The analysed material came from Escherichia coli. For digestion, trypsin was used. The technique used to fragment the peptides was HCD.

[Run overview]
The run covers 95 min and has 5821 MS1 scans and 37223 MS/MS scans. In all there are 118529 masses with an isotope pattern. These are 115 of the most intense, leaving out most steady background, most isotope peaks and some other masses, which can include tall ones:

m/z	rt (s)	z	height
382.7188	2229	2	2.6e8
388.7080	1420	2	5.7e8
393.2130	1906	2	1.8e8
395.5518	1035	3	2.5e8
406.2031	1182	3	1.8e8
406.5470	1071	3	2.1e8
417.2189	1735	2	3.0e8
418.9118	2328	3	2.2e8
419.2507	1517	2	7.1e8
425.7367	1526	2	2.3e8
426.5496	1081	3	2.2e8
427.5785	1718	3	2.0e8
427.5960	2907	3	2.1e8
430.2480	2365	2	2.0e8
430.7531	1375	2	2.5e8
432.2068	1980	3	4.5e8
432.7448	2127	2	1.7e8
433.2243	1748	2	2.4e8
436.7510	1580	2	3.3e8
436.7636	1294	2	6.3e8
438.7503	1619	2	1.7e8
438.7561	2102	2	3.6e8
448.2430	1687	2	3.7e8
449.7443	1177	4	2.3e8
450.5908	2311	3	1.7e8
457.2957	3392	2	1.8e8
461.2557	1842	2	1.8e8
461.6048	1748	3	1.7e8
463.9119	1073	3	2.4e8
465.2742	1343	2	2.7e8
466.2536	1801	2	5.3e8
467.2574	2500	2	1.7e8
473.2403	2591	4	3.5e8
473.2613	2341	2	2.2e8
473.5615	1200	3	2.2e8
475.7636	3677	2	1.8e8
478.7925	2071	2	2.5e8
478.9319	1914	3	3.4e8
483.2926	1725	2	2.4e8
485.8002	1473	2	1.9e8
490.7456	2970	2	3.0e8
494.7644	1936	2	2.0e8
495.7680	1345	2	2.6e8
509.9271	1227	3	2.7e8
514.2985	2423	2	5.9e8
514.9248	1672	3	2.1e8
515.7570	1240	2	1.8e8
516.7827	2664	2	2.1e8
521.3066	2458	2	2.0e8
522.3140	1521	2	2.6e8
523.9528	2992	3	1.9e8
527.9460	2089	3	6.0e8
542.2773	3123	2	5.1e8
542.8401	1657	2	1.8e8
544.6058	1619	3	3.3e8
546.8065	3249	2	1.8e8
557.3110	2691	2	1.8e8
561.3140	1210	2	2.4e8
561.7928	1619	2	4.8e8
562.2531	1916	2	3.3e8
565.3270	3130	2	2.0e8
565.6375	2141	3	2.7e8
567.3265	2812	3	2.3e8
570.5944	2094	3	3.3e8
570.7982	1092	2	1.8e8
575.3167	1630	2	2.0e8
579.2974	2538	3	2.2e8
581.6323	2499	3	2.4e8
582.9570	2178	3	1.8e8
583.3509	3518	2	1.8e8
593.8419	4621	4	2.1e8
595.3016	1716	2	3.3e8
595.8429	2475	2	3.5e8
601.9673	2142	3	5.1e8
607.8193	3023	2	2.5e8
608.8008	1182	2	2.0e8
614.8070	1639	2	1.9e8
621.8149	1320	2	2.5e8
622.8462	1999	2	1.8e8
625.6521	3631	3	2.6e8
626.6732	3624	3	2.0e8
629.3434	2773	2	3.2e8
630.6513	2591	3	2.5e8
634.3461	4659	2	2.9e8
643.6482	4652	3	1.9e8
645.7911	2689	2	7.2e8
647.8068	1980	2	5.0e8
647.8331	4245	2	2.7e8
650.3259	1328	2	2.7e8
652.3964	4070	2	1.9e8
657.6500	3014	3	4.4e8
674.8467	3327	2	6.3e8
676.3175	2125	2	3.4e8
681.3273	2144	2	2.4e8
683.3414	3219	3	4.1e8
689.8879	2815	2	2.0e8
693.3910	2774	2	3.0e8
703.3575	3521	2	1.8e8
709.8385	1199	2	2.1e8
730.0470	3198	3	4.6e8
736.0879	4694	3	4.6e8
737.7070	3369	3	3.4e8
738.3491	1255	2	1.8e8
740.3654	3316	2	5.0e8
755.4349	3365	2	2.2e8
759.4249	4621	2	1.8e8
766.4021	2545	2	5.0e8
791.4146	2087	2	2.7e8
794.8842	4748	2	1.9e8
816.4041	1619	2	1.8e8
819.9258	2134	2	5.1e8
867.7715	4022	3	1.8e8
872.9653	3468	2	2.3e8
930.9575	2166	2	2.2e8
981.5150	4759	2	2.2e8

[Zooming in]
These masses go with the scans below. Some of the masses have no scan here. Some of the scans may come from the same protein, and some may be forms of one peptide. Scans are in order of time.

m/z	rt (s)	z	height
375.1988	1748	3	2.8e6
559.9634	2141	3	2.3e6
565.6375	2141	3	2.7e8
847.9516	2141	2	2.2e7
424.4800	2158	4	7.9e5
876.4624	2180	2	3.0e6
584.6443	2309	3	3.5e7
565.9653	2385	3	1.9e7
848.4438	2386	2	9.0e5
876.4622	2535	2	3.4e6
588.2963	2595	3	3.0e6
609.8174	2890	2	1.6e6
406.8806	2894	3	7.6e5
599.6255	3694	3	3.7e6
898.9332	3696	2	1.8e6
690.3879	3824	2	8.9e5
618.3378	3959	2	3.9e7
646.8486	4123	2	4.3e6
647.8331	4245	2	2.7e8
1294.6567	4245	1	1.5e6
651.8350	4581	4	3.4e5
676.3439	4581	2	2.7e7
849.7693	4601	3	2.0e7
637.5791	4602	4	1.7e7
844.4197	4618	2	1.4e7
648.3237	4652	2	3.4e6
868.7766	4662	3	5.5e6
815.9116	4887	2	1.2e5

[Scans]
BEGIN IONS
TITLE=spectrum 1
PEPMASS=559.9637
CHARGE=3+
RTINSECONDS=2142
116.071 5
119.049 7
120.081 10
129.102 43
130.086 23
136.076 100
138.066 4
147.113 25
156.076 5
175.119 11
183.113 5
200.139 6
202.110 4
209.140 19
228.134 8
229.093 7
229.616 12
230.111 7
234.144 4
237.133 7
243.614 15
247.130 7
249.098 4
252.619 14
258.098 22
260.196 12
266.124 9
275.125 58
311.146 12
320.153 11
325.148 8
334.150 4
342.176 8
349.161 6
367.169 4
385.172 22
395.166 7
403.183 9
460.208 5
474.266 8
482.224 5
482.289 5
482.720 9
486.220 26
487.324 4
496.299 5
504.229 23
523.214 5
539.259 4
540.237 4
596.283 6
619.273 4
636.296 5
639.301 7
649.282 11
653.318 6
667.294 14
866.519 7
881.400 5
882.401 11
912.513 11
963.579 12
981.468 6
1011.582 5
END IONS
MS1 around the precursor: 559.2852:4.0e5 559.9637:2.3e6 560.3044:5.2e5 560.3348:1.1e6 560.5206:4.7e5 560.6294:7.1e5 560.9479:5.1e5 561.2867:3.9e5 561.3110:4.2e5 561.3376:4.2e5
Potential peptides:
* HHQTYVTN[Ammonia-loss]LNNLIK [70%]
Protein: Superoxide dismutase [Fe] (sodB, P0AGD5), if the peptide is right
Labelled peaks:
ion	m/z
y1-H2O	129.102
y1-NH3	130.086
imm Y	136.076
b2++	138.066
y1	147.113
int. LN-CO	200.139
int. LN	228.134
int. NN	229.093
b4-H2O++	243.614
a2	247.130
b4++	252.619
y2	260.196
int. HQ	266.124
b2	275.125
b5-H2O++	325.148
b5++	334.150
int. LNN	342.176
int. HQT-H2O	349.161
int. HQT	367.169
b3-H2O	385.172
b3	403.183
b8++	482.720
b4-H2O	486.220
y4	487.324
b4	504.229
b9++	539.259
b10++	596.283
a5	639.301
b5-H2O	649.282
b5	667.294
y8	912.513
y9	1011.582

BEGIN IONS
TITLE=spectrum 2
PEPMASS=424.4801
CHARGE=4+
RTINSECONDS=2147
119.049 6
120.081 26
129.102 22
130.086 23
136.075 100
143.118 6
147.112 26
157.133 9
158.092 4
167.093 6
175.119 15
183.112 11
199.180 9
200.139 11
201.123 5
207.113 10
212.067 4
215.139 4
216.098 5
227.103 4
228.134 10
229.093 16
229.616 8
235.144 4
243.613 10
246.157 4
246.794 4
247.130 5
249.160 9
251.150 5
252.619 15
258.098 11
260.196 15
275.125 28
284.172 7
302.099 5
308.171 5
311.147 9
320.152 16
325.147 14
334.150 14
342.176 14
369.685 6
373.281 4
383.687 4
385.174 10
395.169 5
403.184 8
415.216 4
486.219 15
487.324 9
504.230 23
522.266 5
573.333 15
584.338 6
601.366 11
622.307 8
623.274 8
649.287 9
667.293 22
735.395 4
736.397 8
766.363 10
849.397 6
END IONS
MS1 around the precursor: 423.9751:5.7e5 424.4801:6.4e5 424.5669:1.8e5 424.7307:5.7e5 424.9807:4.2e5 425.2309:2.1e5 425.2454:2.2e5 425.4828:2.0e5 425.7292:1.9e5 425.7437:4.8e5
Potential peptides:
* HHQTYVTNLNNLIK [99%]
Protein: Superoxide dismutase [Fe] (sodB, P0AGD5)
Labelled peaks:
ion	m/z
y1-H2O	129.102
y1-NH3	130.086
imm Y	136.075
y1	147.112
int. VT-H2O	183.112
int. NL-CO	200.139
int. VT	201.123
int. TN	216.098
int. NL	228.134
int. NN	229.093
b4-H2O++	243.613
a2	247.130
b4++	252.619
y2	260.196
b2	275.125
b5-H2O++	325.147
b5++	334.150
int. NLN	342.176
y3	373.281
b6++	383.687
b3-H2O	385.174
b3	403.184
b4-H2O	486.219
y4	487.324
b4	504.230
y5-NH3	584.338
y5	601.366
b5-H2O	649.287
b5	667.293
b6	766.363
b7-H2O	849.397

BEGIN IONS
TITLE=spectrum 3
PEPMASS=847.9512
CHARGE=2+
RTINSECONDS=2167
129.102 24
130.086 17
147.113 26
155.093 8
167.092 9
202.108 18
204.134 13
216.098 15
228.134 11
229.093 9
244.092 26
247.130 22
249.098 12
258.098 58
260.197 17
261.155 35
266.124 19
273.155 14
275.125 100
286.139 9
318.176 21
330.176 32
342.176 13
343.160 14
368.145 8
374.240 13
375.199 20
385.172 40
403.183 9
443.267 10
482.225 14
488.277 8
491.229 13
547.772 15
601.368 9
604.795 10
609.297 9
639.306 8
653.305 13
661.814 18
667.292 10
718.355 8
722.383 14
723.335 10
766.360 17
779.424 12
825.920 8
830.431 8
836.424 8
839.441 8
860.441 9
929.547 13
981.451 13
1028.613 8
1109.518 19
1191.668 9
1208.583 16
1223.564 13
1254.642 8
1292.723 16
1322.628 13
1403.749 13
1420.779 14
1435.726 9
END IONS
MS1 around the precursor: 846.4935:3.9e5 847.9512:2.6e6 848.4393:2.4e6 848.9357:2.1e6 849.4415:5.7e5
Same neutral mass as scan 2, at another charge and at about the same time. Recurring here: scan 2's b2, b3, b5, b6, y1, y2 and y5.
Potential peptides:
* HHQTYVTNLNNLIK [99%]
Protein: Superoxide dismutase [Fe] (sodB, P0AGD5)
Labelled peaks:
ion	m/z
y1-H2O	129.102
y1-NH3	130.086
y1	147.113
int. TN	216.098
int. NL	228.134
int. NN	229.093
a2	247.130
y2	260.197
int. HQ	266.124
b2	275.125
int. NLN	342.176
b3-H2O	385.172
b3	403.183
b8-H2O++	482.225
b8++	491.229
b9++	547.772
y5	601.368
b10++	604.795
b11-NH3++	653.305
b11++	661.814
b5	667.292
b12++	718.355
b6	766.360
y13++	779.424
p-NH3++	839.441
y8	929.547
b8	981.451
y9	1028.613
y10	1191.668
b10	1208.583
y11	1292.723
b11	1322.628
y12-NH3	1403.749
y12	1420.779
b12	1435.726

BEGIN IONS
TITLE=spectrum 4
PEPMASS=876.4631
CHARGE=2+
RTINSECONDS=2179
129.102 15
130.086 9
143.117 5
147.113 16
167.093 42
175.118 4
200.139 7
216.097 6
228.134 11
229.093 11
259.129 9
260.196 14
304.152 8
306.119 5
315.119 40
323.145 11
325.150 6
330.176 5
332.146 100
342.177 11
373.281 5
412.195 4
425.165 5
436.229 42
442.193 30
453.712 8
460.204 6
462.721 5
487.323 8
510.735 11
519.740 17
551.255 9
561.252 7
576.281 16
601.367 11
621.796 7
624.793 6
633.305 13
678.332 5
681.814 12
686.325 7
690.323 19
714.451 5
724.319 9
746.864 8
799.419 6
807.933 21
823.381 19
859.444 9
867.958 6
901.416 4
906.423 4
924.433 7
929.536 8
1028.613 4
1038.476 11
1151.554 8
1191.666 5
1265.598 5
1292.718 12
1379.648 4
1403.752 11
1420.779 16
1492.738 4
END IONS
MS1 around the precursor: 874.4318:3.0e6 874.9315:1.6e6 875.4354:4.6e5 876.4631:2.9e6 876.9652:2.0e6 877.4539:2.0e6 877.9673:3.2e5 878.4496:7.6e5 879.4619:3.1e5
Compared with scan 2, the neutral mass is about 57.02 Da heavier. Shared peaks include scan 2's y1, y2, y3, y4 and y5. Shifted by that mass: scan 2's b2 to 332.146, b3 to 460.204, b4 to 561.252, b5 to 724.319, b6 to 823.381.
Potential peptides:
* HH[Carbamidomethyl]QTYVTNLNNLIK [70%]
* H[Carbamidomethyl]HQTYVTNLNNLIK [5%]
The site of the modification is ambiguous.
Protein: Superoxide dismutase [Fe] (sodB, P0AGD5), if the peptide is right
Labelled peaks, taking the likeliest candidate:
ion	m/z
y1-H2O	129.102
y1-NH3	130.086
y1	147.113
int. NL-CO	200.139
int. TN	216.097
int. NL	228.134
int. NN	229.093
y2	260.196
a2	304.152
int. H[Carbamidomethyl]Q	323.145
b2	332.146
int. NLN	342.177
y3	373.281
b3-H2O	442.193
b7-H2O++	453.712
b3	460.204
b7++	462.721
y4	487.323
b8-H2O++	510.735
b8++	519.740
b4	561.252
b9++	576.281
y5	601.367
b10-NH3++	624.793
b10++	633.305
b11-NH3++	681.814
b11++	690.323
y6	714.451
b5	724.319
b12++	746.864
y13-NH3++	799.419
y13++	807.933
b6	823.381
p-NH3++	867.958
b7-H2O	906.423
b7	924.433
y8	929.536
y9	1028.613
b8	1038.476
b9	1151.554
y10	1191.666
b10	1265.598
y11	1292.718
b11	1379.648
y12-NH3	1403.752
y12	1420.779
b12	1492.738

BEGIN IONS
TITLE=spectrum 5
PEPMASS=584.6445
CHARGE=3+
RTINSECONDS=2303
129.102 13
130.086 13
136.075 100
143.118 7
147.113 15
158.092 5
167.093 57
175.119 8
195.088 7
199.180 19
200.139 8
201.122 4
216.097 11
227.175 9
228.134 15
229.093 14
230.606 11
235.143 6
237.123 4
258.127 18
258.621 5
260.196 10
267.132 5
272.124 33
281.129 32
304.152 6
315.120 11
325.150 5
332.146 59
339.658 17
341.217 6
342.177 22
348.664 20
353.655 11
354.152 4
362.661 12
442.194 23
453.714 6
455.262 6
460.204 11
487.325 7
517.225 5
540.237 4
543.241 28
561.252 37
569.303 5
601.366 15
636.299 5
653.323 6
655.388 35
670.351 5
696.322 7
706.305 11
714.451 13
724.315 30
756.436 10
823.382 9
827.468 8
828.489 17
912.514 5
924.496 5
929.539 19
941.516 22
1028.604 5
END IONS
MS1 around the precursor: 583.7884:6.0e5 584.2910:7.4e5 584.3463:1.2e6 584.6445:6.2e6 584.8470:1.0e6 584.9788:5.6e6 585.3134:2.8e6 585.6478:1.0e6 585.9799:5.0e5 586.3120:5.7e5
Against scan 2, the neutral mass is about 57.02 Da heavier. Recurring here: that scan's y1, y2, y4 and y5. Moved by the same mass, divided by the ion's charge: scan 2's b2 to 332.146, b3 to 460.204, b4 to 561.252, b4++ to 281.129, b5 to 724.315.
Potential peptides:
* [Carbamidomethyl]-HHQTYVTNLNNLIK [70%]
* H[Carbamidomethyl]HQTYVTNLNNLIK [15%]
The site of the modification is ambiguous.
Protein: Superoxide dismutase [Fe] (sodB, P0AGD5)
Labelled peaks, taking the likeliest candidate:
ion	m/z
y1-H2O	129.102
y1-NH3	130.086
imm Y	136.075
y1	147.113
a1	167.093
b1	195.088
int. LI-CO	199.180
int. NL-CO	200.139
int. VT	201.122
int. TN	216.097
int. LI	227.175
int. NL	228.134
int. NN	229.093
b3++	230.606
y2	260.196
b4-H2O++	272.124
b4++	281.129
a2	304.152
b2	332.146
int. NLI	341.217
int. NLN	342.177
b5-H2O++	353.655
b5++	362.661
b3-H2O	442.194
b7-H2O++	453.714
int. LNNL	455.262
b3	460.204
y4	487.325
b4-H2O	543.241
b4	561.252
y5	601.366
a5	696.322
b5-H2O	706.305
y6	714.451
b5	724.315
b6	823.382
y7	828.489
y8-NH3	912.514
y8	929.539
y9	1028.604

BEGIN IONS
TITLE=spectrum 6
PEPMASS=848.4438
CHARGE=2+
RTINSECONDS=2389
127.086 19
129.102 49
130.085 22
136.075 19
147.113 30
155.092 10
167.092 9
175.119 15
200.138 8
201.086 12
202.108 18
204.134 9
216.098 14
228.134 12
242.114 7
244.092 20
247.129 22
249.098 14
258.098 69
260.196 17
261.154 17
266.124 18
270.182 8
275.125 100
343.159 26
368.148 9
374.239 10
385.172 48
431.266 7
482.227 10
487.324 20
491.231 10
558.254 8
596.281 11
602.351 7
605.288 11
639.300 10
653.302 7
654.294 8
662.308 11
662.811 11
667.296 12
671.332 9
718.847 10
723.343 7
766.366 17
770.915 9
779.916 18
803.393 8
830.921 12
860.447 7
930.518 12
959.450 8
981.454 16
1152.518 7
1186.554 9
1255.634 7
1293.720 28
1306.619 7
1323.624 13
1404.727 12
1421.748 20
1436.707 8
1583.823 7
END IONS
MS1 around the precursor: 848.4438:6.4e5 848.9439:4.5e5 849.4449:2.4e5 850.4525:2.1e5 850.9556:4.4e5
Relative to scan 2, the neutral mass is about 0.98 Da heavier. The peaks in common include that scan's b2, b5, b6, y1, y2 and y4. Moved by the same mass: that scan's y5 to 602.351.
Potential peptides:
* HHQTYVTNLN[Deamidated]NLIK [98%]
Protein: Superoxide dismutase [Fe] (sodB, P0AGD5)
Labelled peaks:
ion	m/z
y1-H2O	129.102
y1-NH3	130.085
imm Y	136.075
y1	147.113
int. NL-CO	200.138
int. TN	216.098
int. NL	228.134
a2	247.129
y2	260.196
int. HQ	266.124
b2	275.125
int. NLN[Deamidated]	343.159
b3-H2O	385.172
b8-H2O++	482.227
y4	487.324
b8++	491.231
b10-H2O++	596.281
y5	602.351
b10++	605.288
a5	639.300
b11-H2O++	653.302
b11++	662.308
b11++ iso1	662.811
b5	667.296
b12++	718.847
b6	766.366
y13-H2O++	770.915
y13++	779.916
y8	930.518
b8	981.454
y11	1293.720
b11	1323.624
y12-NH3	1404.727
y12	1421.748
b12	1436.707

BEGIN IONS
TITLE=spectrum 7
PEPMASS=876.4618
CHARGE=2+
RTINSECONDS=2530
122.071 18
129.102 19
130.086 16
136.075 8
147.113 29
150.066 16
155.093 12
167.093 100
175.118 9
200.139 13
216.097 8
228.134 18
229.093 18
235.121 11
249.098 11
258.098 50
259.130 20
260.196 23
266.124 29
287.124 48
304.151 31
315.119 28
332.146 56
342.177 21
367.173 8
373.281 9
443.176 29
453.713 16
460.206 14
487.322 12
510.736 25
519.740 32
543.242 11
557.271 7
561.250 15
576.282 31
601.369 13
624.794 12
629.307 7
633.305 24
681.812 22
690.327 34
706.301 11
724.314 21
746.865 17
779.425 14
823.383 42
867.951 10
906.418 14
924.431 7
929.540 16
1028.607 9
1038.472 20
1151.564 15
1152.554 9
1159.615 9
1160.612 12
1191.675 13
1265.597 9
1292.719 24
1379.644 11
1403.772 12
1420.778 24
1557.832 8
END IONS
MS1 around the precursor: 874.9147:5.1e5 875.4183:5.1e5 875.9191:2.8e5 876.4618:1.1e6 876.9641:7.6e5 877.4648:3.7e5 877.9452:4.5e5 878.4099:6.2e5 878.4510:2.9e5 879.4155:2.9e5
Against scan 2, this peptide measures about 57.02 Da heavier. Shared peaks include scan 2's y1, y2, y3, y4 and y5. Shifted by that mass: scan 2's b2 to 332.146, b3 to 460.206, b4 to 561.250, b5 to 724.314, b6 to 823.383.
Potential peptides:
* H[Carbamidomethyl]HQTYVTNLNNLIK [65%]
* [Carbamidomethyl]-HHQTYVTNLNNLIK [25%]
The site of the modification is ambiguous.
Protein: Superoxide dismutase [Fe] (sodB, P0AGD5)
Labelled peaks, taking the likeliest candidate:
ion	m/z
y1-H2O	129.102
y1-NH3	130.086
imm Y	136.075
y1	147.113
a1	167.093
int. NL-CO	200.139
int. TN	216.097
int. NL	228.134
int. NN	229.093
y2	260.196
int. HQ	266.124
a2	304.151
b2	332.146
int. NLN	342.177
int. HQT	367.173
y3	373.281
b3-NH3	443.176
b7-H2O++	453.713
b3	460.206
y4	487.322
b8-H2O++	510.736
b8++	519.740
b4-H2O	543.242
b4	561.250
b9++	576.282
y5	601.369
b10-NH3++	624.794
b10++	633.305
b11-NH3++	681.812
b11++	690.327
b5-H2O	706.301
b5	724.314
b12++	746.865
y13++	779.425
b6	823.383
p-NH3++	867.951
b7-H2O	906.418
b7	924.431
y8	929.540
y9	1028.607
b8	1038.472
b9	1151.564
y10	1191.675
b10	1265.597
y11	1292.719
b11	1379.644
y12	1420.778
y13	1557.832

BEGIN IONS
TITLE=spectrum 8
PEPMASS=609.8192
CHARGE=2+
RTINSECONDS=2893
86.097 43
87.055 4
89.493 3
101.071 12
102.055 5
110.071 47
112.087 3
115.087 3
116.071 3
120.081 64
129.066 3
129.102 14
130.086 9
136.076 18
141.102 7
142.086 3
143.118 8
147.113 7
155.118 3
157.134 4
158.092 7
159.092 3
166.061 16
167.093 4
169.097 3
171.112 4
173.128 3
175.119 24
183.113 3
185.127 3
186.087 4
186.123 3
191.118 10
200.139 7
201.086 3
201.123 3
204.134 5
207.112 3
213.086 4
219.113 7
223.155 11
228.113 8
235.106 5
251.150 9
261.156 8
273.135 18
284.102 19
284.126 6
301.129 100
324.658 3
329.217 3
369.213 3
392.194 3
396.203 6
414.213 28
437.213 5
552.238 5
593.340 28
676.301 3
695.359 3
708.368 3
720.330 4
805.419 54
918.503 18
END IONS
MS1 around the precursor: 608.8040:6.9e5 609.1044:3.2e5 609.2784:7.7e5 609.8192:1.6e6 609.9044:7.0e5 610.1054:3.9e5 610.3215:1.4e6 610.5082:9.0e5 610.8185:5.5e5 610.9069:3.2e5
Potential peptides:
* YHLPDAISFR [99%]
Protein: Long-chain-fatty-acid--CoA ligase (fadD, Q8XDR6)
Labelled peaks:
ion	m/z
imm L/I	86.097
imm H	110.071
imm R-NH3	112.087
imm F	120.081
imm Y	136.076
int. AI-CO	157.134
y1-NH3	158.092
int. IS-CO	173.128
y1	175.119
int. IS-H2O	183.113
int. AI	185.127
int. IS	201.123
int. SF-CO	207.112
int. PD	213.086
int. HL-CO	223.155
int. SF	235.106
int. HL	251.150
a2	273.135
int. PDA	284.126
b2	301.129
y3-NH3	392.194
b3-H2O	396.203
b3	414.213
y5	593.340
y6	708.368
y7	805.419
y8	918.503

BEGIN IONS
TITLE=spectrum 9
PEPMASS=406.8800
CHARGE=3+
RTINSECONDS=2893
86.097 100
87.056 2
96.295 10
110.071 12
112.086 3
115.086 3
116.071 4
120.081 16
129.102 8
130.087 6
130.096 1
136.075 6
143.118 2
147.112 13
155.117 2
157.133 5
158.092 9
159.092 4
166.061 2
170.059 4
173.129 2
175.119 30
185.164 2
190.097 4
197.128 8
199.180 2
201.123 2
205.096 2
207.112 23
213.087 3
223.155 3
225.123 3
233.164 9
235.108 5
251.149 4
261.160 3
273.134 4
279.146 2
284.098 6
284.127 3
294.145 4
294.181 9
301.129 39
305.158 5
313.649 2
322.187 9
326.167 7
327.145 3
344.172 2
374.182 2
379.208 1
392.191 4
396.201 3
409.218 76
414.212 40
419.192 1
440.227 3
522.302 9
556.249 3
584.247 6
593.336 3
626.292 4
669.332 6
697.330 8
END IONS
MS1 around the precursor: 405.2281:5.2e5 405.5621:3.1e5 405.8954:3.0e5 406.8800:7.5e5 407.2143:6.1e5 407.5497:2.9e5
Same neutral mass as scan 8, in a different charge state and at about the same time. The peaks in common include scan 8's b2, b3, y1 and y5.
Potential peptides:
* YHLPDAISFR [99%]
Protein: Long-chain-fatty-acid--CoA ligase (fadD, Q8XDR6)
Labelled peaks:
ion	m/z
imm L/I	86.097
imm H	110.071
imm R-NH3	112.086
imm F	120.081
imm Y	136.075
y1-NH3	158.092
int. IS-CO	173.129
y1	175.119
int. IS	201.123
int. SF-CO	207.112
int. PD	213.087
int. HL-CO	223.155
int. SF	235.108
int. HL	251.149
a2	273.134
b2	301.129
y2-NH3	305.158
b5++	313.649
y2	322.187
y3-NH3	392.191
b3-H2O	396.201
y3	409.218
b3	414.212
y4	522.302
y5	593.336
b5	626.292
a6	669.332
b6	697.330

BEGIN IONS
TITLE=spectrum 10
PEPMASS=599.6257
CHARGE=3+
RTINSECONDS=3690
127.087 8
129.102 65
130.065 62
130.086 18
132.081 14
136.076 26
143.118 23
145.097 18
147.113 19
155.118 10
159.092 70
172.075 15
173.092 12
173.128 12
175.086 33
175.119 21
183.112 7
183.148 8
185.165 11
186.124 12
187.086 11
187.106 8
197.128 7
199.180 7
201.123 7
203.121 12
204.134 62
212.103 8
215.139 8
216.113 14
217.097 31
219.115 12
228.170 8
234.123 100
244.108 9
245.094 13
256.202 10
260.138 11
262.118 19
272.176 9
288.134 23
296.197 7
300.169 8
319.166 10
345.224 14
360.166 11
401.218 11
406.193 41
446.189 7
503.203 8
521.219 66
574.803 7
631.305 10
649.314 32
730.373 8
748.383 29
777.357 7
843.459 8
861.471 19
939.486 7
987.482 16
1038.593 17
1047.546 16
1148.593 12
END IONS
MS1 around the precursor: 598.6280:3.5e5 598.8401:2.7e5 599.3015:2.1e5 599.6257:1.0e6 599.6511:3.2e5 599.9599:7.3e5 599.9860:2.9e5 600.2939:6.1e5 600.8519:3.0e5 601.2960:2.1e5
Potential peptides:
* NFGSGWTWLVKN[Deamidated]SDGK [99%]
Protein: Superoxide dismutase [Fe] (sodB, P0AGD5)
Labelled peaks:
ion	m/z
y1-H2O	129.102
y1-NH3	130.086
y1	147.113
imm W	159.092
y2-H2O	186.124
y2-NH3	187.106
y2	204.134
int. VK	228.170
a2	234.123
b2-H2O	244.108
b2-NH3	245.094
int. WT-CO	260.138
b2	262.118
int. WL-CO	272.176
int. WT	288.134
int. WL	300.169
int. TWL	401.218
y4	406.193
int. KN[Deamidated]SD	446.189
y5	521.219
y10++	574.803
y6-H2O	631.305
y6	649.314
y7-H2O	730.373
y7	748.383
y8-H2O	843.459
y8	861.471
y9	1047.546
y10	1148.593

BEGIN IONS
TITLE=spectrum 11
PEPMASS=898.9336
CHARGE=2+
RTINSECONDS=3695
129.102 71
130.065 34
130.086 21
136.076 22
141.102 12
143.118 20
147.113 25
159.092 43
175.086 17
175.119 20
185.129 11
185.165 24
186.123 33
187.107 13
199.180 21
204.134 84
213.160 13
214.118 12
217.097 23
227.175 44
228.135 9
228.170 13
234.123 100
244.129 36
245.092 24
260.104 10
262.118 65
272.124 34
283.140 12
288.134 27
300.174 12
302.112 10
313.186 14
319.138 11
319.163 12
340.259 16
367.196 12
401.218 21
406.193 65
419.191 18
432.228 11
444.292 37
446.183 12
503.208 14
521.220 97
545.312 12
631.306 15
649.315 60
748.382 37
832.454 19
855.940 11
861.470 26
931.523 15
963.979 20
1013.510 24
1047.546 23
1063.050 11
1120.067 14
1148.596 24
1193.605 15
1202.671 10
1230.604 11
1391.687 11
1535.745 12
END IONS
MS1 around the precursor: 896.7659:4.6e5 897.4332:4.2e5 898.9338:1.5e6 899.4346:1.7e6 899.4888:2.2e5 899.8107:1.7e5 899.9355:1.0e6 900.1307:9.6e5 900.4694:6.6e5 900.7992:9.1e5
Same neutral mass as scan 10, in a different charge state and at about the same time. The peaks in common include that scan's y2, y4, y5, y6, y7, y8, y9 and y10.
Potential peptides:
* NFGSGWTWLVKN[Deamidated]SDGK [99%]
Protein: Superoxide dismutase [Fe] (sodB, P0AGD5)
Labelled peaks:
ion	m/z
y1-H2O	129.102
y1-NH3	130.086
y1	147.113
imm W	159.092
int. LV-CO	185.165
y2-H2O	186.123
y2-NH3	187.107
y2	204.134
int. LV	213.160
int. VK	228.170
a2	234.123
int. KN[Deamidated]	244.129
b2-NH3	245.092
b2	262.118
int. WT	288.134
b3-NH3	302.112
b3	319.138
y3	319.163
int. TWL	401.218
y4	406.193
y5-H2O	503.208
y5	521.220
y6-H2O	631.306
y6	649.315
y7	748.382
y8	861.470
y9	1047.546
y10	1148.596
y14	1535.745

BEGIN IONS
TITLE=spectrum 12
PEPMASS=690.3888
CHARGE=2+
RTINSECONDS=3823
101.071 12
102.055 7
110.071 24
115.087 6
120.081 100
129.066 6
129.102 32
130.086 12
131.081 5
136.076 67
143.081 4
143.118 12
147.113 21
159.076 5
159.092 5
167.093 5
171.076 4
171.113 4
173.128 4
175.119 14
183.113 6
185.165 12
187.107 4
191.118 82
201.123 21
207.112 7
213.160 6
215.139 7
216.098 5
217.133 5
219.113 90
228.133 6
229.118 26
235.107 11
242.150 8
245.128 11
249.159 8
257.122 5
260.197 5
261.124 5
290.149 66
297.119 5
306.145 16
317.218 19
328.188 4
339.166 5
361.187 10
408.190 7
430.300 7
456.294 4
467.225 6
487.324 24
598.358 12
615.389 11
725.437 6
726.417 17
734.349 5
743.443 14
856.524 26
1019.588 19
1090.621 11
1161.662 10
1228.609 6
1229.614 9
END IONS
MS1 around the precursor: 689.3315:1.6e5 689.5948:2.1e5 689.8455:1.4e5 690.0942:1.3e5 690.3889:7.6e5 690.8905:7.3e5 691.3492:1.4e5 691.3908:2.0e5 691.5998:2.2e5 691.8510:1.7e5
Potential peptides:
* AFAAYLQQGLGLK [99%]
Protein: Long-chain-fatty-acid--CoA ligase (fadD, Q8XDR6)
Labelled peaks:
ion	m/z
imm Q	101.071
int. AA-CO	115.087
imm F	120.081
y1-H2O	129.102
y1-NH3	130.086
imm Y	136.076
int. AA	143.081
int. GL-CO	143.118
y1	147.113
int. GL	171.113
a2	191.118
int. AY-CO	207.112
b2	219.113
int. GLG	228.133
int. AY	235.107
int. LQ	242.150
int. QQ	257.122
y2	260.197
b3	290.149
int. AAY	306.145
y3	317.218
b4	361.187
y4	430.300
y5	487.324
y6-NH3	598.358
y7-NH3	726.417
y7	743.443
y8	856.524
y9	1019.588
y10	1090.621
y11	1161.662

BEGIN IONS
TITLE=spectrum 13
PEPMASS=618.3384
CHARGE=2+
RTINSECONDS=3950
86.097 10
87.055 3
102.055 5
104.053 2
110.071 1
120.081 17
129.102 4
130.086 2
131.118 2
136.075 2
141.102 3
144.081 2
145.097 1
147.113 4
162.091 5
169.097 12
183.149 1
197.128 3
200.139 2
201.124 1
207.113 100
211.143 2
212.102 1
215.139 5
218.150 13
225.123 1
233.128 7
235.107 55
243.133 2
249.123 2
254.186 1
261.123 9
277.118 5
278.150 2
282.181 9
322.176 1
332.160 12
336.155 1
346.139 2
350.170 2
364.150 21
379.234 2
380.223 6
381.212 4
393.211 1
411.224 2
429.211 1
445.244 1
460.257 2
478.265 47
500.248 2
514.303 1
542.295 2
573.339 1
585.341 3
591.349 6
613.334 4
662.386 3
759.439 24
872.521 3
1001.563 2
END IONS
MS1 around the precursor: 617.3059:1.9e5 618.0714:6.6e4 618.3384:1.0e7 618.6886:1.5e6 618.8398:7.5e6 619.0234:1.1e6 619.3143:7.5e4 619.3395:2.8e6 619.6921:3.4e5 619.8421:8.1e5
Potential peptides:
* SFELPALPYAK [99%]
Protein: Superoxide dismutase [Fe] (sodB, P0AGD5)
Labelled peaks:
ion	m/z
imm L/I	86.097
imm E	102.055
imm F	120.081
y1-H2O	129.102
y1-NH3	130.086
imm Y	136.075
int. PA-CO	141.102
y1	147.113
int. PA	169.097
int. LP-CO	183.149
y2-H2O	200.139
y2-NH3	201.124
a2	207.113
int. LP	211.143
int. EL-CO	215.139
y2	218.150
int. EL-H2O	225.123
int. PY-CO	233.128
b2	235.107
int. EL	243.133
int. FE-CO	249.123
int. PY	261.123
int. FE	277.118
int. LPA	282.181
int. PYA	332.160
a3	336.155
b3-H2O	346.139
b3	364.150
int. PALP	379.234
y7++	380.223
y3	381.212
int. ELPA	411.224
int. ALPY	445.244
y4-H2O	460.257
y4	478.265
int. PALPY	542.295
y5	591.349
int. PALPYA	613.334
y6	662.386
y7	759.439
y8	872.521
y9	1001.563

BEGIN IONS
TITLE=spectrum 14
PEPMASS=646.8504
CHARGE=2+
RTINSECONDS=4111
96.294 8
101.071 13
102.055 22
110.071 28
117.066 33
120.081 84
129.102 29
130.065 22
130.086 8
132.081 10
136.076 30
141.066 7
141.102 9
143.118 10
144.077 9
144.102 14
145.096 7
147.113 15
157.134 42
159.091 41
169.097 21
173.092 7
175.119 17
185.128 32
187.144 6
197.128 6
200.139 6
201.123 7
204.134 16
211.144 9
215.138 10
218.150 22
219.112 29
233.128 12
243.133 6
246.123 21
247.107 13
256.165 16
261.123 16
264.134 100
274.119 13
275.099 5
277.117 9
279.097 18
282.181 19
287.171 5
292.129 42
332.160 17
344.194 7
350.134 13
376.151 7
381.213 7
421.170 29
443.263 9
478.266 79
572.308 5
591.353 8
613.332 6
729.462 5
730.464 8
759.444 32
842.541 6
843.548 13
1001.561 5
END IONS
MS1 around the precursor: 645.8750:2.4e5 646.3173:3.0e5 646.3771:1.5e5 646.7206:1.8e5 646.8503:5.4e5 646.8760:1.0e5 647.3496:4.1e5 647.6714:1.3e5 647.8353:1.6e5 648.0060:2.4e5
Against scan 13, the neutral mass is about 57.02 Da heavier. Shared peaks include that scan's y1, y2, y3, y4, y5, y7 and y9. Shifted by that mass: scan 13's b2 to 292.129, b3 to 421.170.
Potential peptides:
* [Carbamidomethyl]-SFELPALPYAK [70%]
Protein: Superoxide dismutase [Fe] (sodB, P0AGD5), if the peptide is right
Labelled peaks:
ion	m/z
imm E	102.055
a1	117.066
imm F	120.081
y1-H2O	129.102
y1-NH3	130.086
imm Y	136.076
int. PA-CO	141.102
y1	147.113
int. AL-CO	157.134
int. PA	169.097
int. AL	185.128
y2-H2O	200.139
y2-NH3	201.123
int. LP	211.144
int. EL-CO	215.138
y2	218.150
int. PY-CO	233.128
int. EL	243.133
int. PY	261.123
a2	264.134
b2-H2O	274.119
int. FE	277.117
int. LPA	282.181
b2	292.129
int. PYA	332.160
y3	381.213
b3	421.170
y4	478.266
y5	591.353
int. PALPYA	613.332
y7	759.444
y9	1001.561

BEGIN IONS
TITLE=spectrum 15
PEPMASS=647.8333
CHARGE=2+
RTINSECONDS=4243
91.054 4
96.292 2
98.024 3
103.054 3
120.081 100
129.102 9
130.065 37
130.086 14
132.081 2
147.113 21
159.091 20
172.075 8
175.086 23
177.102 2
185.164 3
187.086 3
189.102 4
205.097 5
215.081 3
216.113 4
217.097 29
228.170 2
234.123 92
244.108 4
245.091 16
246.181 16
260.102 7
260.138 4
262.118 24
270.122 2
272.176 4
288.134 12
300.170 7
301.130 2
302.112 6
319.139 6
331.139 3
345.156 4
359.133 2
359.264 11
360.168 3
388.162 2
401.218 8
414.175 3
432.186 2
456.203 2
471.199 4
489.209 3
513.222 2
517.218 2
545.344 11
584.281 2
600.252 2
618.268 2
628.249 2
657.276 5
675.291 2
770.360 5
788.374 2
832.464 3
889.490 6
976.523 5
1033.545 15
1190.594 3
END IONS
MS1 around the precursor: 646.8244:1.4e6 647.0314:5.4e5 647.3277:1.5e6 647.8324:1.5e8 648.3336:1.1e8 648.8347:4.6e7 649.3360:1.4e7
Against scan 11, this peptide measures about 502.20 Da lighter. Recurring here: that scan's b2, b3 and y1. Shifted by that mass: that scan's y7 to 246.181 (y2 here), y8 to 359.264 (y3 here), y9 to 545.344 (y4 here), y14 to 1033.545 (y9 here).
Potential peptides:
* NFGSGWTWLVK [99%]
Protein: Superoxide dismutase [Fe] (sodB, P0AGD5)
Labelled peaks:
ion	m/z
imm F	120.081
y1-H2O	129.102
y1-NH3	130.086
y1	147.113
imm W	159.091
int. FG-CO	177.102
int. FG	205.097
y2-H2O	228.170
a2	234.123
b2-H2O	244.108
b2-NH3	245.091
y2	246.181
int. WT-CO	260.138
b2	262.118
int. WT-H2O	270.122
int. WL-CO	272.176
int. WT	288.134
int. WL	300.170
b3-H2O	301.130
b3-NH3	302.112
b3	319.139
int. SGW	331.139
int. GWT	345.156
y3	359.264
b4-H2O	388.162
int. TWL	401.218
int. SGWT	432.186
y4	545.344
y6	832.464
y7	889.490
y8	976.523
y9	1033.545

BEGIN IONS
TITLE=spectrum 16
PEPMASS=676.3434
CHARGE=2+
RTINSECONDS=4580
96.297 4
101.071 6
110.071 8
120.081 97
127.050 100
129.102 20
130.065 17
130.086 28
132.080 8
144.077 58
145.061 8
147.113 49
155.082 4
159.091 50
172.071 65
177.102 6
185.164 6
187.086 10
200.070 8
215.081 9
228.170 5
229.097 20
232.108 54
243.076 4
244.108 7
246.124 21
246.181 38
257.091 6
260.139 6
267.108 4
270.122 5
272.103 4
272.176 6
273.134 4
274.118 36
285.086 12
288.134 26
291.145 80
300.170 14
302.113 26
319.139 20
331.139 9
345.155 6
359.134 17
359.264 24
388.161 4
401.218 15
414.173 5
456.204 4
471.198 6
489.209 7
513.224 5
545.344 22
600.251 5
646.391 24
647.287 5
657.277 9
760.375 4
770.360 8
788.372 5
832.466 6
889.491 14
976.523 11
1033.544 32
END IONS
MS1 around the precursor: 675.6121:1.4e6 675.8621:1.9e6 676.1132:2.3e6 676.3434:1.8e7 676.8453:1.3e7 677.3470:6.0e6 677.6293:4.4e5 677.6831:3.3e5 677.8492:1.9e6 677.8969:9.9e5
Relative to scan 15, this peptide measures about 57.02 Da heavier. The peaks in common include that scan's y1, y2, y3, y4, y6, y7, y8 and y9. Shifted by that mass: scan 15's b2 to 319.139.
Potential peptides:
* [Carbamidomethyl]-NFGSGWTWLVK [80%]
Protein: Superoxide dismutase [Fe] (sodB, P0AGD5), if the peptide is right
Labelled peaks:
ion	m/z
imm F	120.081
int. GS-H2O	127.050
y1-H2O	129.102
y1-NH3	130.086
a1	144.077
int. GS	145.061
y1	147.113
imm W	159.091
b1	172.071
y2-H2O	228.170
int. GW	244.108
y2	246.181
int. WT-CO	260.139
int. WT-H2O	270.122
int. WL-CO	272.176
int. WT	288.134
a2	291.145
int. WL	300.170
b2-NH3	302.113
b2	319.139
int. SGW	331.139
int. GWT	345.155
b3-NH3	359.134
y3	359.264
int. GSGW	388.161
int. TWL	401.218
y4	545.344
y5	646.391
y6	832.466
y7	889.491
y8	976.523
y9	1033.544

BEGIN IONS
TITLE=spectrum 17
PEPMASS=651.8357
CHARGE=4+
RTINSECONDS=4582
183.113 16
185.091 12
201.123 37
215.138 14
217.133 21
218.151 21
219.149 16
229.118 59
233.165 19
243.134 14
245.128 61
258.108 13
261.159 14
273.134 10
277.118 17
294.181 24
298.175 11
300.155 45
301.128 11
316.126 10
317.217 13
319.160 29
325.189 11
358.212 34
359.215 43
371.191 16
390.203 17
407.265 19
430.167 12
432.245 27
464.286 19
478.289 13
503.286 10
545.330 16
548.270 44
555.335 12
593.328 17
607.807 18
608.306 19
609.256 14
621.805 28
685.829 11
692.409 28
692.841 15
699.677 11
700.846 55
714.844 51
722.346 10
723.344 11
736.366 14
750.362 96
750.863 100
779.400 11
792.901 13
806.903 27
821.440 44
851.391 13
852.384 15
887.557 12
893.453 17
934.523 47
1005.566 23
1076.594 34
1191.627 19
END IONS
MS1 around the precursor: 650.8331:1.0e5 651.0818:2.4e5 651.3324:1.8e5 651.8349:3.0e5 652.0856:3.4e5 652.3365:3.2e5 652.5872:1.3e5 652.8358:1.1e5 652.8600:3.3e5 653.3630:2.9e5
Potential peptides:
* [Carbamidomethyl]-NARPGYLEHFWALVNWEFVAK [65%]
* NARPGYLEH[Carbamidomethyl]FWALVNWEFVAK [10%]
The site of the modification is ambiguous.
Protein: Superoxide dismutase [Fe] (sodB, P0AGD5), if the peptide is right
Labelled peaks, taking the likeliest candidate:
ion	m/z
y2-NH3	201.123
y2	218.151
y3	317.217
y6++	390.203
y4	464.286
b9++	548.270
y5	593.328
b10++	621.805
b11++	714.844
b12++	750.362
b12++ iso1	750.863
y6	779.400
b13++	806.903
y7	893.453

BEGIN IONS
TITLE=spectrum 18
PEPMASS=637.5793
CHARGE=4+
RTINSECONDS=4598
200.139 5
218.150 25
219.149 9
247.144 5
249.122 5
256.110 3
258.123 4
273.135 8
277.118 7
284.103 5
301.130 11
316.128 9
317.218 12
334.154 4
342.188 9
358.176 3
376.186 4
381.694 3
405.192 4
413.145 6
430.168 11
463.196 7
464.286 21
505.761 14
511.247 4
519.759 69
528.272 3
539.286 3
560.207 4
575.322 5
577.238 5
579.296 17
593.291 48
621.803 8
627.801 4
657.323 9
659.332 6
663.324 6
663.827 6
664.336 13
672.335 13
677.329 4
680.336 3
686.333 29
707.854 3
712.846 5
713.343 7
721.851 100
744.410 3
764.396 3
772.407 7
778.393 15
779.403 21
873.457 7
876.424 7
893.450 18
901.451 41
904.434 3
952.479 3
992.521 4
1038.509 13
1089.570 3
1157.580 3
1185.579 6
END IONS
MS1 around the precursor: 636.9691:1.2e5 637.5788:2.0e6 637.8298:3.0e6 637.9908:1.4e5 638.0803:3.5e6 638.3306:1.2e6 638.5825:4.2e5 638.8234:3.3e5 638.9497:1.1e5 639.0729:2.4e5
Potential peptides:
* NARPGYLEHFWALVNWEFVAK [99%]
Protein: Superoxide dismutase [Fe] (sodB, P0AGD5)
Labelled peaks:
ion	m/z
y2-H2O	200.139
y2	218.150
int. FV-CO	219.149
int. FV	247.144
int. EF-CO	249.122
int. WA	258.123
int. NW-CO	273.135
int. EF	277.118
int. NW	301.130
int. WE	316.128
y3	317.218
int. FW	334.154
b3	342.188
int. EFV-H2O	358.176
int. EFV	376.186
y6-NH3++	381.694
int. FWA	405.192
int. NWE	430.168
int. WEF	463.196
y4	464.286
b9-NH3++	511.247
b9++	519.759
y5-H2O	575.322
int. NWEF	577.238
b10++	593.291
b11-H2O++	677.329
b11++	686.333
b12-H2O++	712.846
b12-NH3++	713.343
b12++	721.851
a7	744.410
b7	772.407
b13++	778.393
y6	779.403
a8	873.457
y7-NH3	876.424
y7	893.450
b8	901.451
y8	992.521
b9	1038.509
a10	1157.580
b10	1185.579

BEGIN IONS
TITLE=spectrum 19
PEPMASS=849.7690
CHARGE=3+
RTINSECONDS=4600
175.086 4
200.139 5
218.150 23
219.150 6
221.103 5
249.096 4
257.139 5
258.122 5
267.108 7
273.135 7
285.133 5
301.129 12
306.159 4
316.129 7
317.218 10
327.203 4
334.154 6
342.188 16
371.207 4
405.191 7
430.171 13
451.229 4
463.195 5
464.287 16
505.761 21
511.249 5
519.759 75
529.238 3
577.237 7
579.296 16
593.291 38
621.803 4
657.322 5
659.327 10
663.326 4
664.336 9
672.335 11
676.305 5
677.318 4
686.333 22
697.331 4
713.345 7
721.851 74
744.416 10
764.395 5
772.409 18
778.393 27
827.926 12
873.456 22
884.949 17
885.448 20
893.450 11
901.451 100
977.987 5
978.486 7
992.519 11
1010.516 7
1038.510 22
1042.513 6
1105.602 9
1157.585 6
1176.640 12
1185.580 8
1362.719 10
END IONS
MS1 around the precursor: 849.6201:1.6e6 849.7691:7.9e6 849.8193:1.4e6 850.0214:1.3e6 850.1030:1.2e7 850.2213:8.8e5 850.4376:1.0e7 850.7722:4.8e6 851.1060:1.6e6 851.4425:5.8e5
Same neutral mass as scan 18, at another charge and at about the same time. Recurring here: that scan's b11++, b12++, b13++, y2, y3, y4, y7 and y8.
Potential peptides:
* NARPGYLEHFWALVNWEFVAK [99%]
Protein: Superoxide dismutase [Fe] (sodB, P0AGD5)
Labelled peaks:
ion	m/z
y2-H2O	200.139
y2	218.150
int. EH-H2O	249.096
int. HF-CO	257.139
int. WA	258.122
int. EH	267.108
int. NW-CO	273.135
int. HF	285.133
int. NW	301.129
int. FW-CO	306.159
int. WE	316.129
y3	317.218
int. LVN	327.203
int. FW	334.154
b3	342.188
int. WAL	371.207
int. FWA	405.191
int. NWE	430.171
b8++	451.229
int. WEF	463.195
y4	464.287
b9-NH3++	511.249
b9++	519.759
int. VNWE	529.238
int. NWEF	577.237
b10++	593.291
b6	659.327
b11++	686.333
int. PGYLEH	697.331
b12++	721.851
a7	744.416
b7	772.409
b13++	778.393
b14++	827.926
a8	873.456
b15++	884.949
b15++ iso1	885.448
y7	893.450
b8	901.451
b16++	977.987
b16++ iso1	978.486
y8	992.519
a9	1010.516
b9	1038.510
b17++	1042.513
y9	1105.602
a10	1157.585
y10	1176.640
b10	1185.580
y11	1362.719

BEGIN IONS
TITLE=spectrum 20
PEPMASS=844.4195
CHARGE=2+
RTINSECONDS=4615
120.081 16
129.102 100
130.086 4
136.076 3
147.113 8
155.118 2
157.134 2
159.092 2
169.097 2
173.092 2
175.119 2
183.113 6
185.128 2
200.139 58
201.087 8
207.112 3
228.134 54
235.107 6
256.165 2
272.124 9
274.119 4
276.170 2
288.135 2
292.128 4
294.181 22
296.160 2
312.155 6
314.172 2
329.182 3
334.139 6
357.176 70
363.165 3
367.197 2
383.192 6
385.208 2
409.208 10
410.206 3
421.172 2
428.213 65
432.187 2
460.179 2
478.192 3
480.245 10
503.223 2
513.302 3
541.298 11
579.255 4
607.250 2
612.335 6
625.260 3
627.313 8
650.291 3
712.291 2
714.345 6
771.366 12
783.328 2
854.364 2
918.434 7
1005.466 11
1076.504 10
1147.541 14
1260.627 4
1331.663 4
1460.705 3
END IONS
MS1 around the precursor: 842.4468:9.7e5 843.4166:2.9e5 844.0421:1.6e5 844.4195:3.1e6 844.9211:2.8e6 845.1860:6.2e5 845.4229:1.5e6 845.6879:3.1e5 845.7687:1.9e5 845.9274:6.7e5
Potential peptides:
* [Carbamidomethyl]-VAEAIAASFGSFADFK [75%]
Protein: Superoxide dismutase [Fe] (sodB, P0AGD5), if the peptide is right
Labelled peaks:
ion	m/z
imm F	120.081
a1	129.102
y1-NH3	130.086
y1	147.113
int. AI-CO	157.134
int. AE-CO	173.092
int. AI	185.128
a2	200.139
int. AE	201.087
int. SF-CO	207.112
b2	228.134
int. SF	235.107
int. AIA	256.165
int. AEA	272.124
int. SFG-H2O	274.119
y2-H2O	276.170
int. SFG	292.128
y2	294.181
int. EAI-H2O	296.160
int. EAI	314.172
a3	329.182
int. FAD	334.139
b3	357.176
int. ASFG	363.165
int. AEAI	385.208
y3	409.208
b4-H2O	410.206
int. SFAD	421.172
b4	428.213
y4	480.245
a5	513.302
b5	541.298
b6	612.335
y5	627.313
y6	714.345
y7	771.366
y8	918.434
y9	1005.466
y10	1076.504
y11	1147.541
y12	1260.627
y13	1331.663
y14	1460.705

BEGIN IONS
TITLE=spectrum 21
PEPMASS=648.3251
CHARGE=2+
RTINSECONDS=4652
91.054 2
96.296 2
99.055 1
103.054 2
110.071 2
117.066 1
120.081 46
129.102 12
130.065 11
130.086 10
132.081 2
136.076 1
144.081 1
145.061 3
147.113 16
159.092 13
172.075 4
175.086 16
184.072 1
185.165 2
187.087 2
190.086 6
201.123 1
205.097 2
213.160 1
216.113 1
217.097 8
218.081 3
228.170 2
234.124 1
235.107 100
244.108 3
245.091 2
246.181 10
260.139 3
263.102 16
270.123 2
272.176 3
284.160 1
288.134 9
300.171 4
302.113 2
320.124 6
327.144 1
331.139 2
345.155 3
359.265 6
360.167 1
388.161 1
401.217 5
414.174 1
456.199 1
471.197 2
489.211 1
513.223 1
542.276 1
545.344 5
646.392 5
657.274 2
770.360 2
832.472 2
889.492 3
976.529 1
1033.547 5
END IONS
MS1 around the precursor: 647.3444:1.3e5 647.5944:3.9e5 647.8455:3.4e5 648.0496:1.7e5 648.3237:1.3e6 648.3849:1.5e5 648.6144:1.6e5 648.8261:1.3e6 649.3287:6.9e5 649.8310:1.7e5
Relative to scan 15, this peptide measures about 0.98 Da heavier. Shared peaks include scan 15's y1, y2, y3, y4, y6, y7, y8 and y9. Shifted by that mass: that scan's b2 to 263.102, b3 to 320.124.
Potential peptides:
* N[Deamidated]FGSGWTWLVK [99%]
Protein: Superoxide dismutase [Fe] (sodB, P0AGD5)
Labelled peaks:
ion	m/z
int. GS-CO	117.066
imm F	120.081
y1-H2O	129.102
y1-NH3	130.086
int. GS	145.061
y1	147.113
imm W	159.092
int. LV-CO	185.165
int. FG	205.097
int. LV	213.160
int. GW-CO	216.113
y2-H2O	228.170
a2	235.107
int. GW	244.108
b2-H2O	245.091
y2	246.181
int. WT-CO	260.139
b2	263.102
int. WT-H2O	270.123
int. WL-CO	272.176
int. WT	288.134
int. WL	300.171
b3-H2O	302.113
b3	320.124
int. GWT-H2O	327.144
int. SGW	331.139
int. GWT	345.155
y3	359.265
int. GSGW	388.161
int. TWL	401.217
y4	545.344
y5	646.392
y6	832.472
y7	889.492
y8	976.529
y9	1033.547

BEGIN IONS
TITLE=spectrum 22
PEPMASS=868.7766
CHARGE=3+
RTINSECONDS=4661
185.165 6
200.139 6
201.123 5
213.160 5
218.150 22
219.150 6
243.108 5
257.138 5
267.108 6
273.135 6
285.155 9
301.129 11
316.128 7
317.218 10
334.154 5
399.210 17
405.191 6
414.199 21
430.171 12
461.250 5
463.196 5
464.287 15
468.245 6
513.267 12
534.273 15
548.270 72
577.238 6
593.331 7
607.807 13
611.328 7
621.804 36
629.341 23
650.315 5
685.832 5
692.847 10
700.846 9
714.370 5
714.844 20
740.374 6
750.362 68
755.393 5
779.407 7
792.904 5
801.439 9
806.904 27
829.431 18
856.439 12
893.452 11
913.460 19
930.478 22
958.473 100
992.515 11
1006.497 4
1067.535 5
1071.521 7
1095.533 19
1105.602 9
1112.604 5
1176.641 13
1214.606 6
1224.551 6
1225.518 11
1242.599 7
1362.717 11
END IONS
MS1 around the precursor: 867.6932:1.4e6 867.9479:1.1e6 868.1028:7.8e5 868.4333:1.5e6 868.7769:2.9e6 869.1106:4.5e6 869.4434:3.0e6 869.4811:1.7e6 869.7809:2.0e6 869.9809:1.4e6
Against scan 18, the neutral mass is about 57.02 Da heavier. Shared peaks include that scan's y2, y3, y4, y6, y7 and y8. Moved by the same mass, divided by the ion's charge: scan 18's b3 to 399.210, b7 to 829.431, b8 to 958.473, b9 to 1095.533, b9++ to 548.270.
Potential peptides:
* [Carbamidomethyl]-NARPGYLEHFWALVNWEFVAK [70%]
Protein: Superoxide dismutase [Fe] (sodB, P0AGD5), if the peptide is right
Labelled peaks:
ion	m/z
int. LV-CO	185.165
y2-H2O	200.139
y2-NH3	201.123
int. LV	213.160
y2	218.150
b2	243.108
int. EH	267.108
int. NW-CO	273.135
int. NW	301.129
int. WE	316.128
y3	317.218
int. FW	334.154
b3	399.210
int. FWA	405.191
int. NWE	430.171
int. WEF	463.196
y4	464.287
b9++	548.270
int. NWEF	577.238
y5	593.331
b10++	621.804
b11++	714.844
b12++	750.362
y12++	755.393
y6	779.407
a7	801.439
b13++	806.904
b7	829.431
b14++	856.439
y7	893.452
b15++	913.460
a8	930.478
b8	958.473
y8	992.515
b16++	1006.497
a9	1067.535
b9	1095.533
y9	1105.602
y10	1176.641
a10	1214.606
b10	1242.599
y11	1362.717

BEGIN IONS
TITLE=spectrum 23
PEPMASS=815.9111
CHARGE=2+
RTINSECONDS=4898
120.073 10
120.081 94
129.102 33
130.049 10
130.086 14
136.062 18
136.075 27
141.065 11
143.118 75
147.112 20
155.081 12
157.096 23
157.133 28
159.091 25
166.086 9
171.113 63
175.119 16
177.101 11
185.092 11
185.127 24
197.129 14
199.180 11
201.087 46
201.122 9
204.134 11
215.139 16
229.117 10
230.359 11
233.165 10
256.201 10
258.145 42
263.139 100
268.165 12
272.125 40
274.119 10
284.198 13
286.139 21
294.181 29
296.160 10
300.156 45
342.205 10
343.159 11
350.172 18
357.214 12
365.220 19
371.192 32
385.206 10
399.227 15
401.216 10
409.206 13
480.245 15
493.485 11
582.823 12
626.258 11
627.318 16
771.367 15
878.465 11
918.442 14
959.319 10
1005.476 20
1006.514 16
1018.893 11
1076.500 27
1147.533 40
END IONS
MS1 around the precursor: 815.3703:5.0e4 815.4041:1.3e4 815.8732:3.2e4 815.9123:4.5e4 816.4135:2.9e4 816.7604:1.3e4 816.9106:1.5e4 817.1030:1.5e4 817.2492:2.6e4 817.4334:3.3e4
Potential peptides:
* VAEAIAASFGSFADFK [99%]
Protein: Superoxide dismutase [Fe] (sodB, P0AGD5)
Labelled peaks:
ion	m/z
imm F	120.081
y1-H2O	129.102
y1-NH3	130.086
a2	143.118
y1	147.112
b2	171.113
int. AEA	272.125
y2	294.181
b3	300.156
b4	371.192
int. AEAI	385.206
y3	409.206
y4	480.245
y5	627.318
y7	771.367
y8	918.442
y9	1005.476
y10	1076.500
y11	1147.533

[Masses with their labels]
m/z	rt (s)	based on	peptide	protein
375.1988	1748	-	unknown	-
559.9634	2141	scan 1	HHQTYVTN[Ammonia-loss]LNNLIK (uncertain)	sodB, if the peptide is right
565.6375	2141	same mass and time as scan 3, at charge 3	HHQTYVTNLNNLIK	sodB
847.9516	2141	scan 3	HHQTYVTNLNNLIK	sodB
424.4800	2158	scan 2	HHQTYVTNLNNLIK	sodB
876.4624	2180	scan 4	HH[Carbamidomethyl]QTYVTNLNNLIK (uncertain)	sodB, if the peptide is right
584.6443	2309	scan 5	[Carbamidomethyl]-HHQTYVTNLNNLIK (site uncertain)	sodB
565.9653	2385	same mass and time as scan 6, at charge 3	HHQTYVTNLN[Deamidated]NLIK	sodB
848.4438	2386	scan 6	HHQTYVTNLN[Deamidated]NLIK	sodB
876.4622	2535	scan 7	H[Carbamidomethyl]HQTYVTNLNNLIK (site uncertain)	sodB
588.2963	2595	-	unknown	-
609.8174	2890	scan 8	YHLPDAISFR	fadD
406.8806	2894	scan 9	YHLPDAISFR	fadD
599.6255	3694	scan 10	NFGSGWTWLVKN[Deamidated]SDGK	sodB
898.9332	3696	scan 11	NFGSGWTWLVKN[Deamidated]SDGK	sodB
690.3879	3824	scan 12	AFAAYLQQGLGLK	fadD
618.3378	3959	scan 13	SFELPALPYAK	sodB
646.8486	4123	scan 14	[Carbamidomethyl]-SFELPALPYAK (uncertain)	sodB, if the peptide is right
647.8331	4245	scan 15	NFGSGWTWLVK	sodB
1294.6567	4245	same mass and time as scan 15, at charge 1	NFGSGWTWLVK	sodB
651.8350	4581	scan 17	[Carbamidomethyl]-NARPGYLEHFWALVNWEFVAK (uncertain)	sodB, if the peptide is right
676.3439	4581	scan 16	[Carbamidomethyl]-NFGSGWTWLVK (uncertain)	sodB, if the peptide is right
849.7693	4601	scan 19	NARPGYLEHFWALVNWEFVAK	sodB
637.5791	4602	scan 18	NARPGYLEHFWALVNWEFVAK	sodB
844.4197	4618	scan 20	[Carbamidomethyl]-VAEAIAASFGSFADFK (uncertain)	sodB, if the peptide is right
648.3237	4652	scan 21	N[Deamidated]FGSGWTWLVK	sodB
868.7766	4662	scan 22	[Carbamidomethyl]-NARPGYLEHFWALVNWEFVAK (uncertain)	sodB, if the peptide is right
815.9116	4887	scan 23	VAEAIAASFGSFADFK	sodB

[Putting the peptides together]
- Scans 2, 3, 5, 6, 7, 10, 11, 13, 15, 18, 19, 21 and 23: 6 peptides of Superoxide dismutase [Fe] (sodB, P0AGD5). These scans cover residues 2-12, 31-44, 93-108, 118-133 and 169-189 of its 193 residues. Scans 1, 4, 14, 16, 17, 20 and 22 may belong here too.
- Scans 8, 9 and 12: 2 peptides of Long-chain-fatty-acid--CoA ligase (fadD, Q8XDR6). These scans cover residues 60-72 and 178-187 of its 561 residues.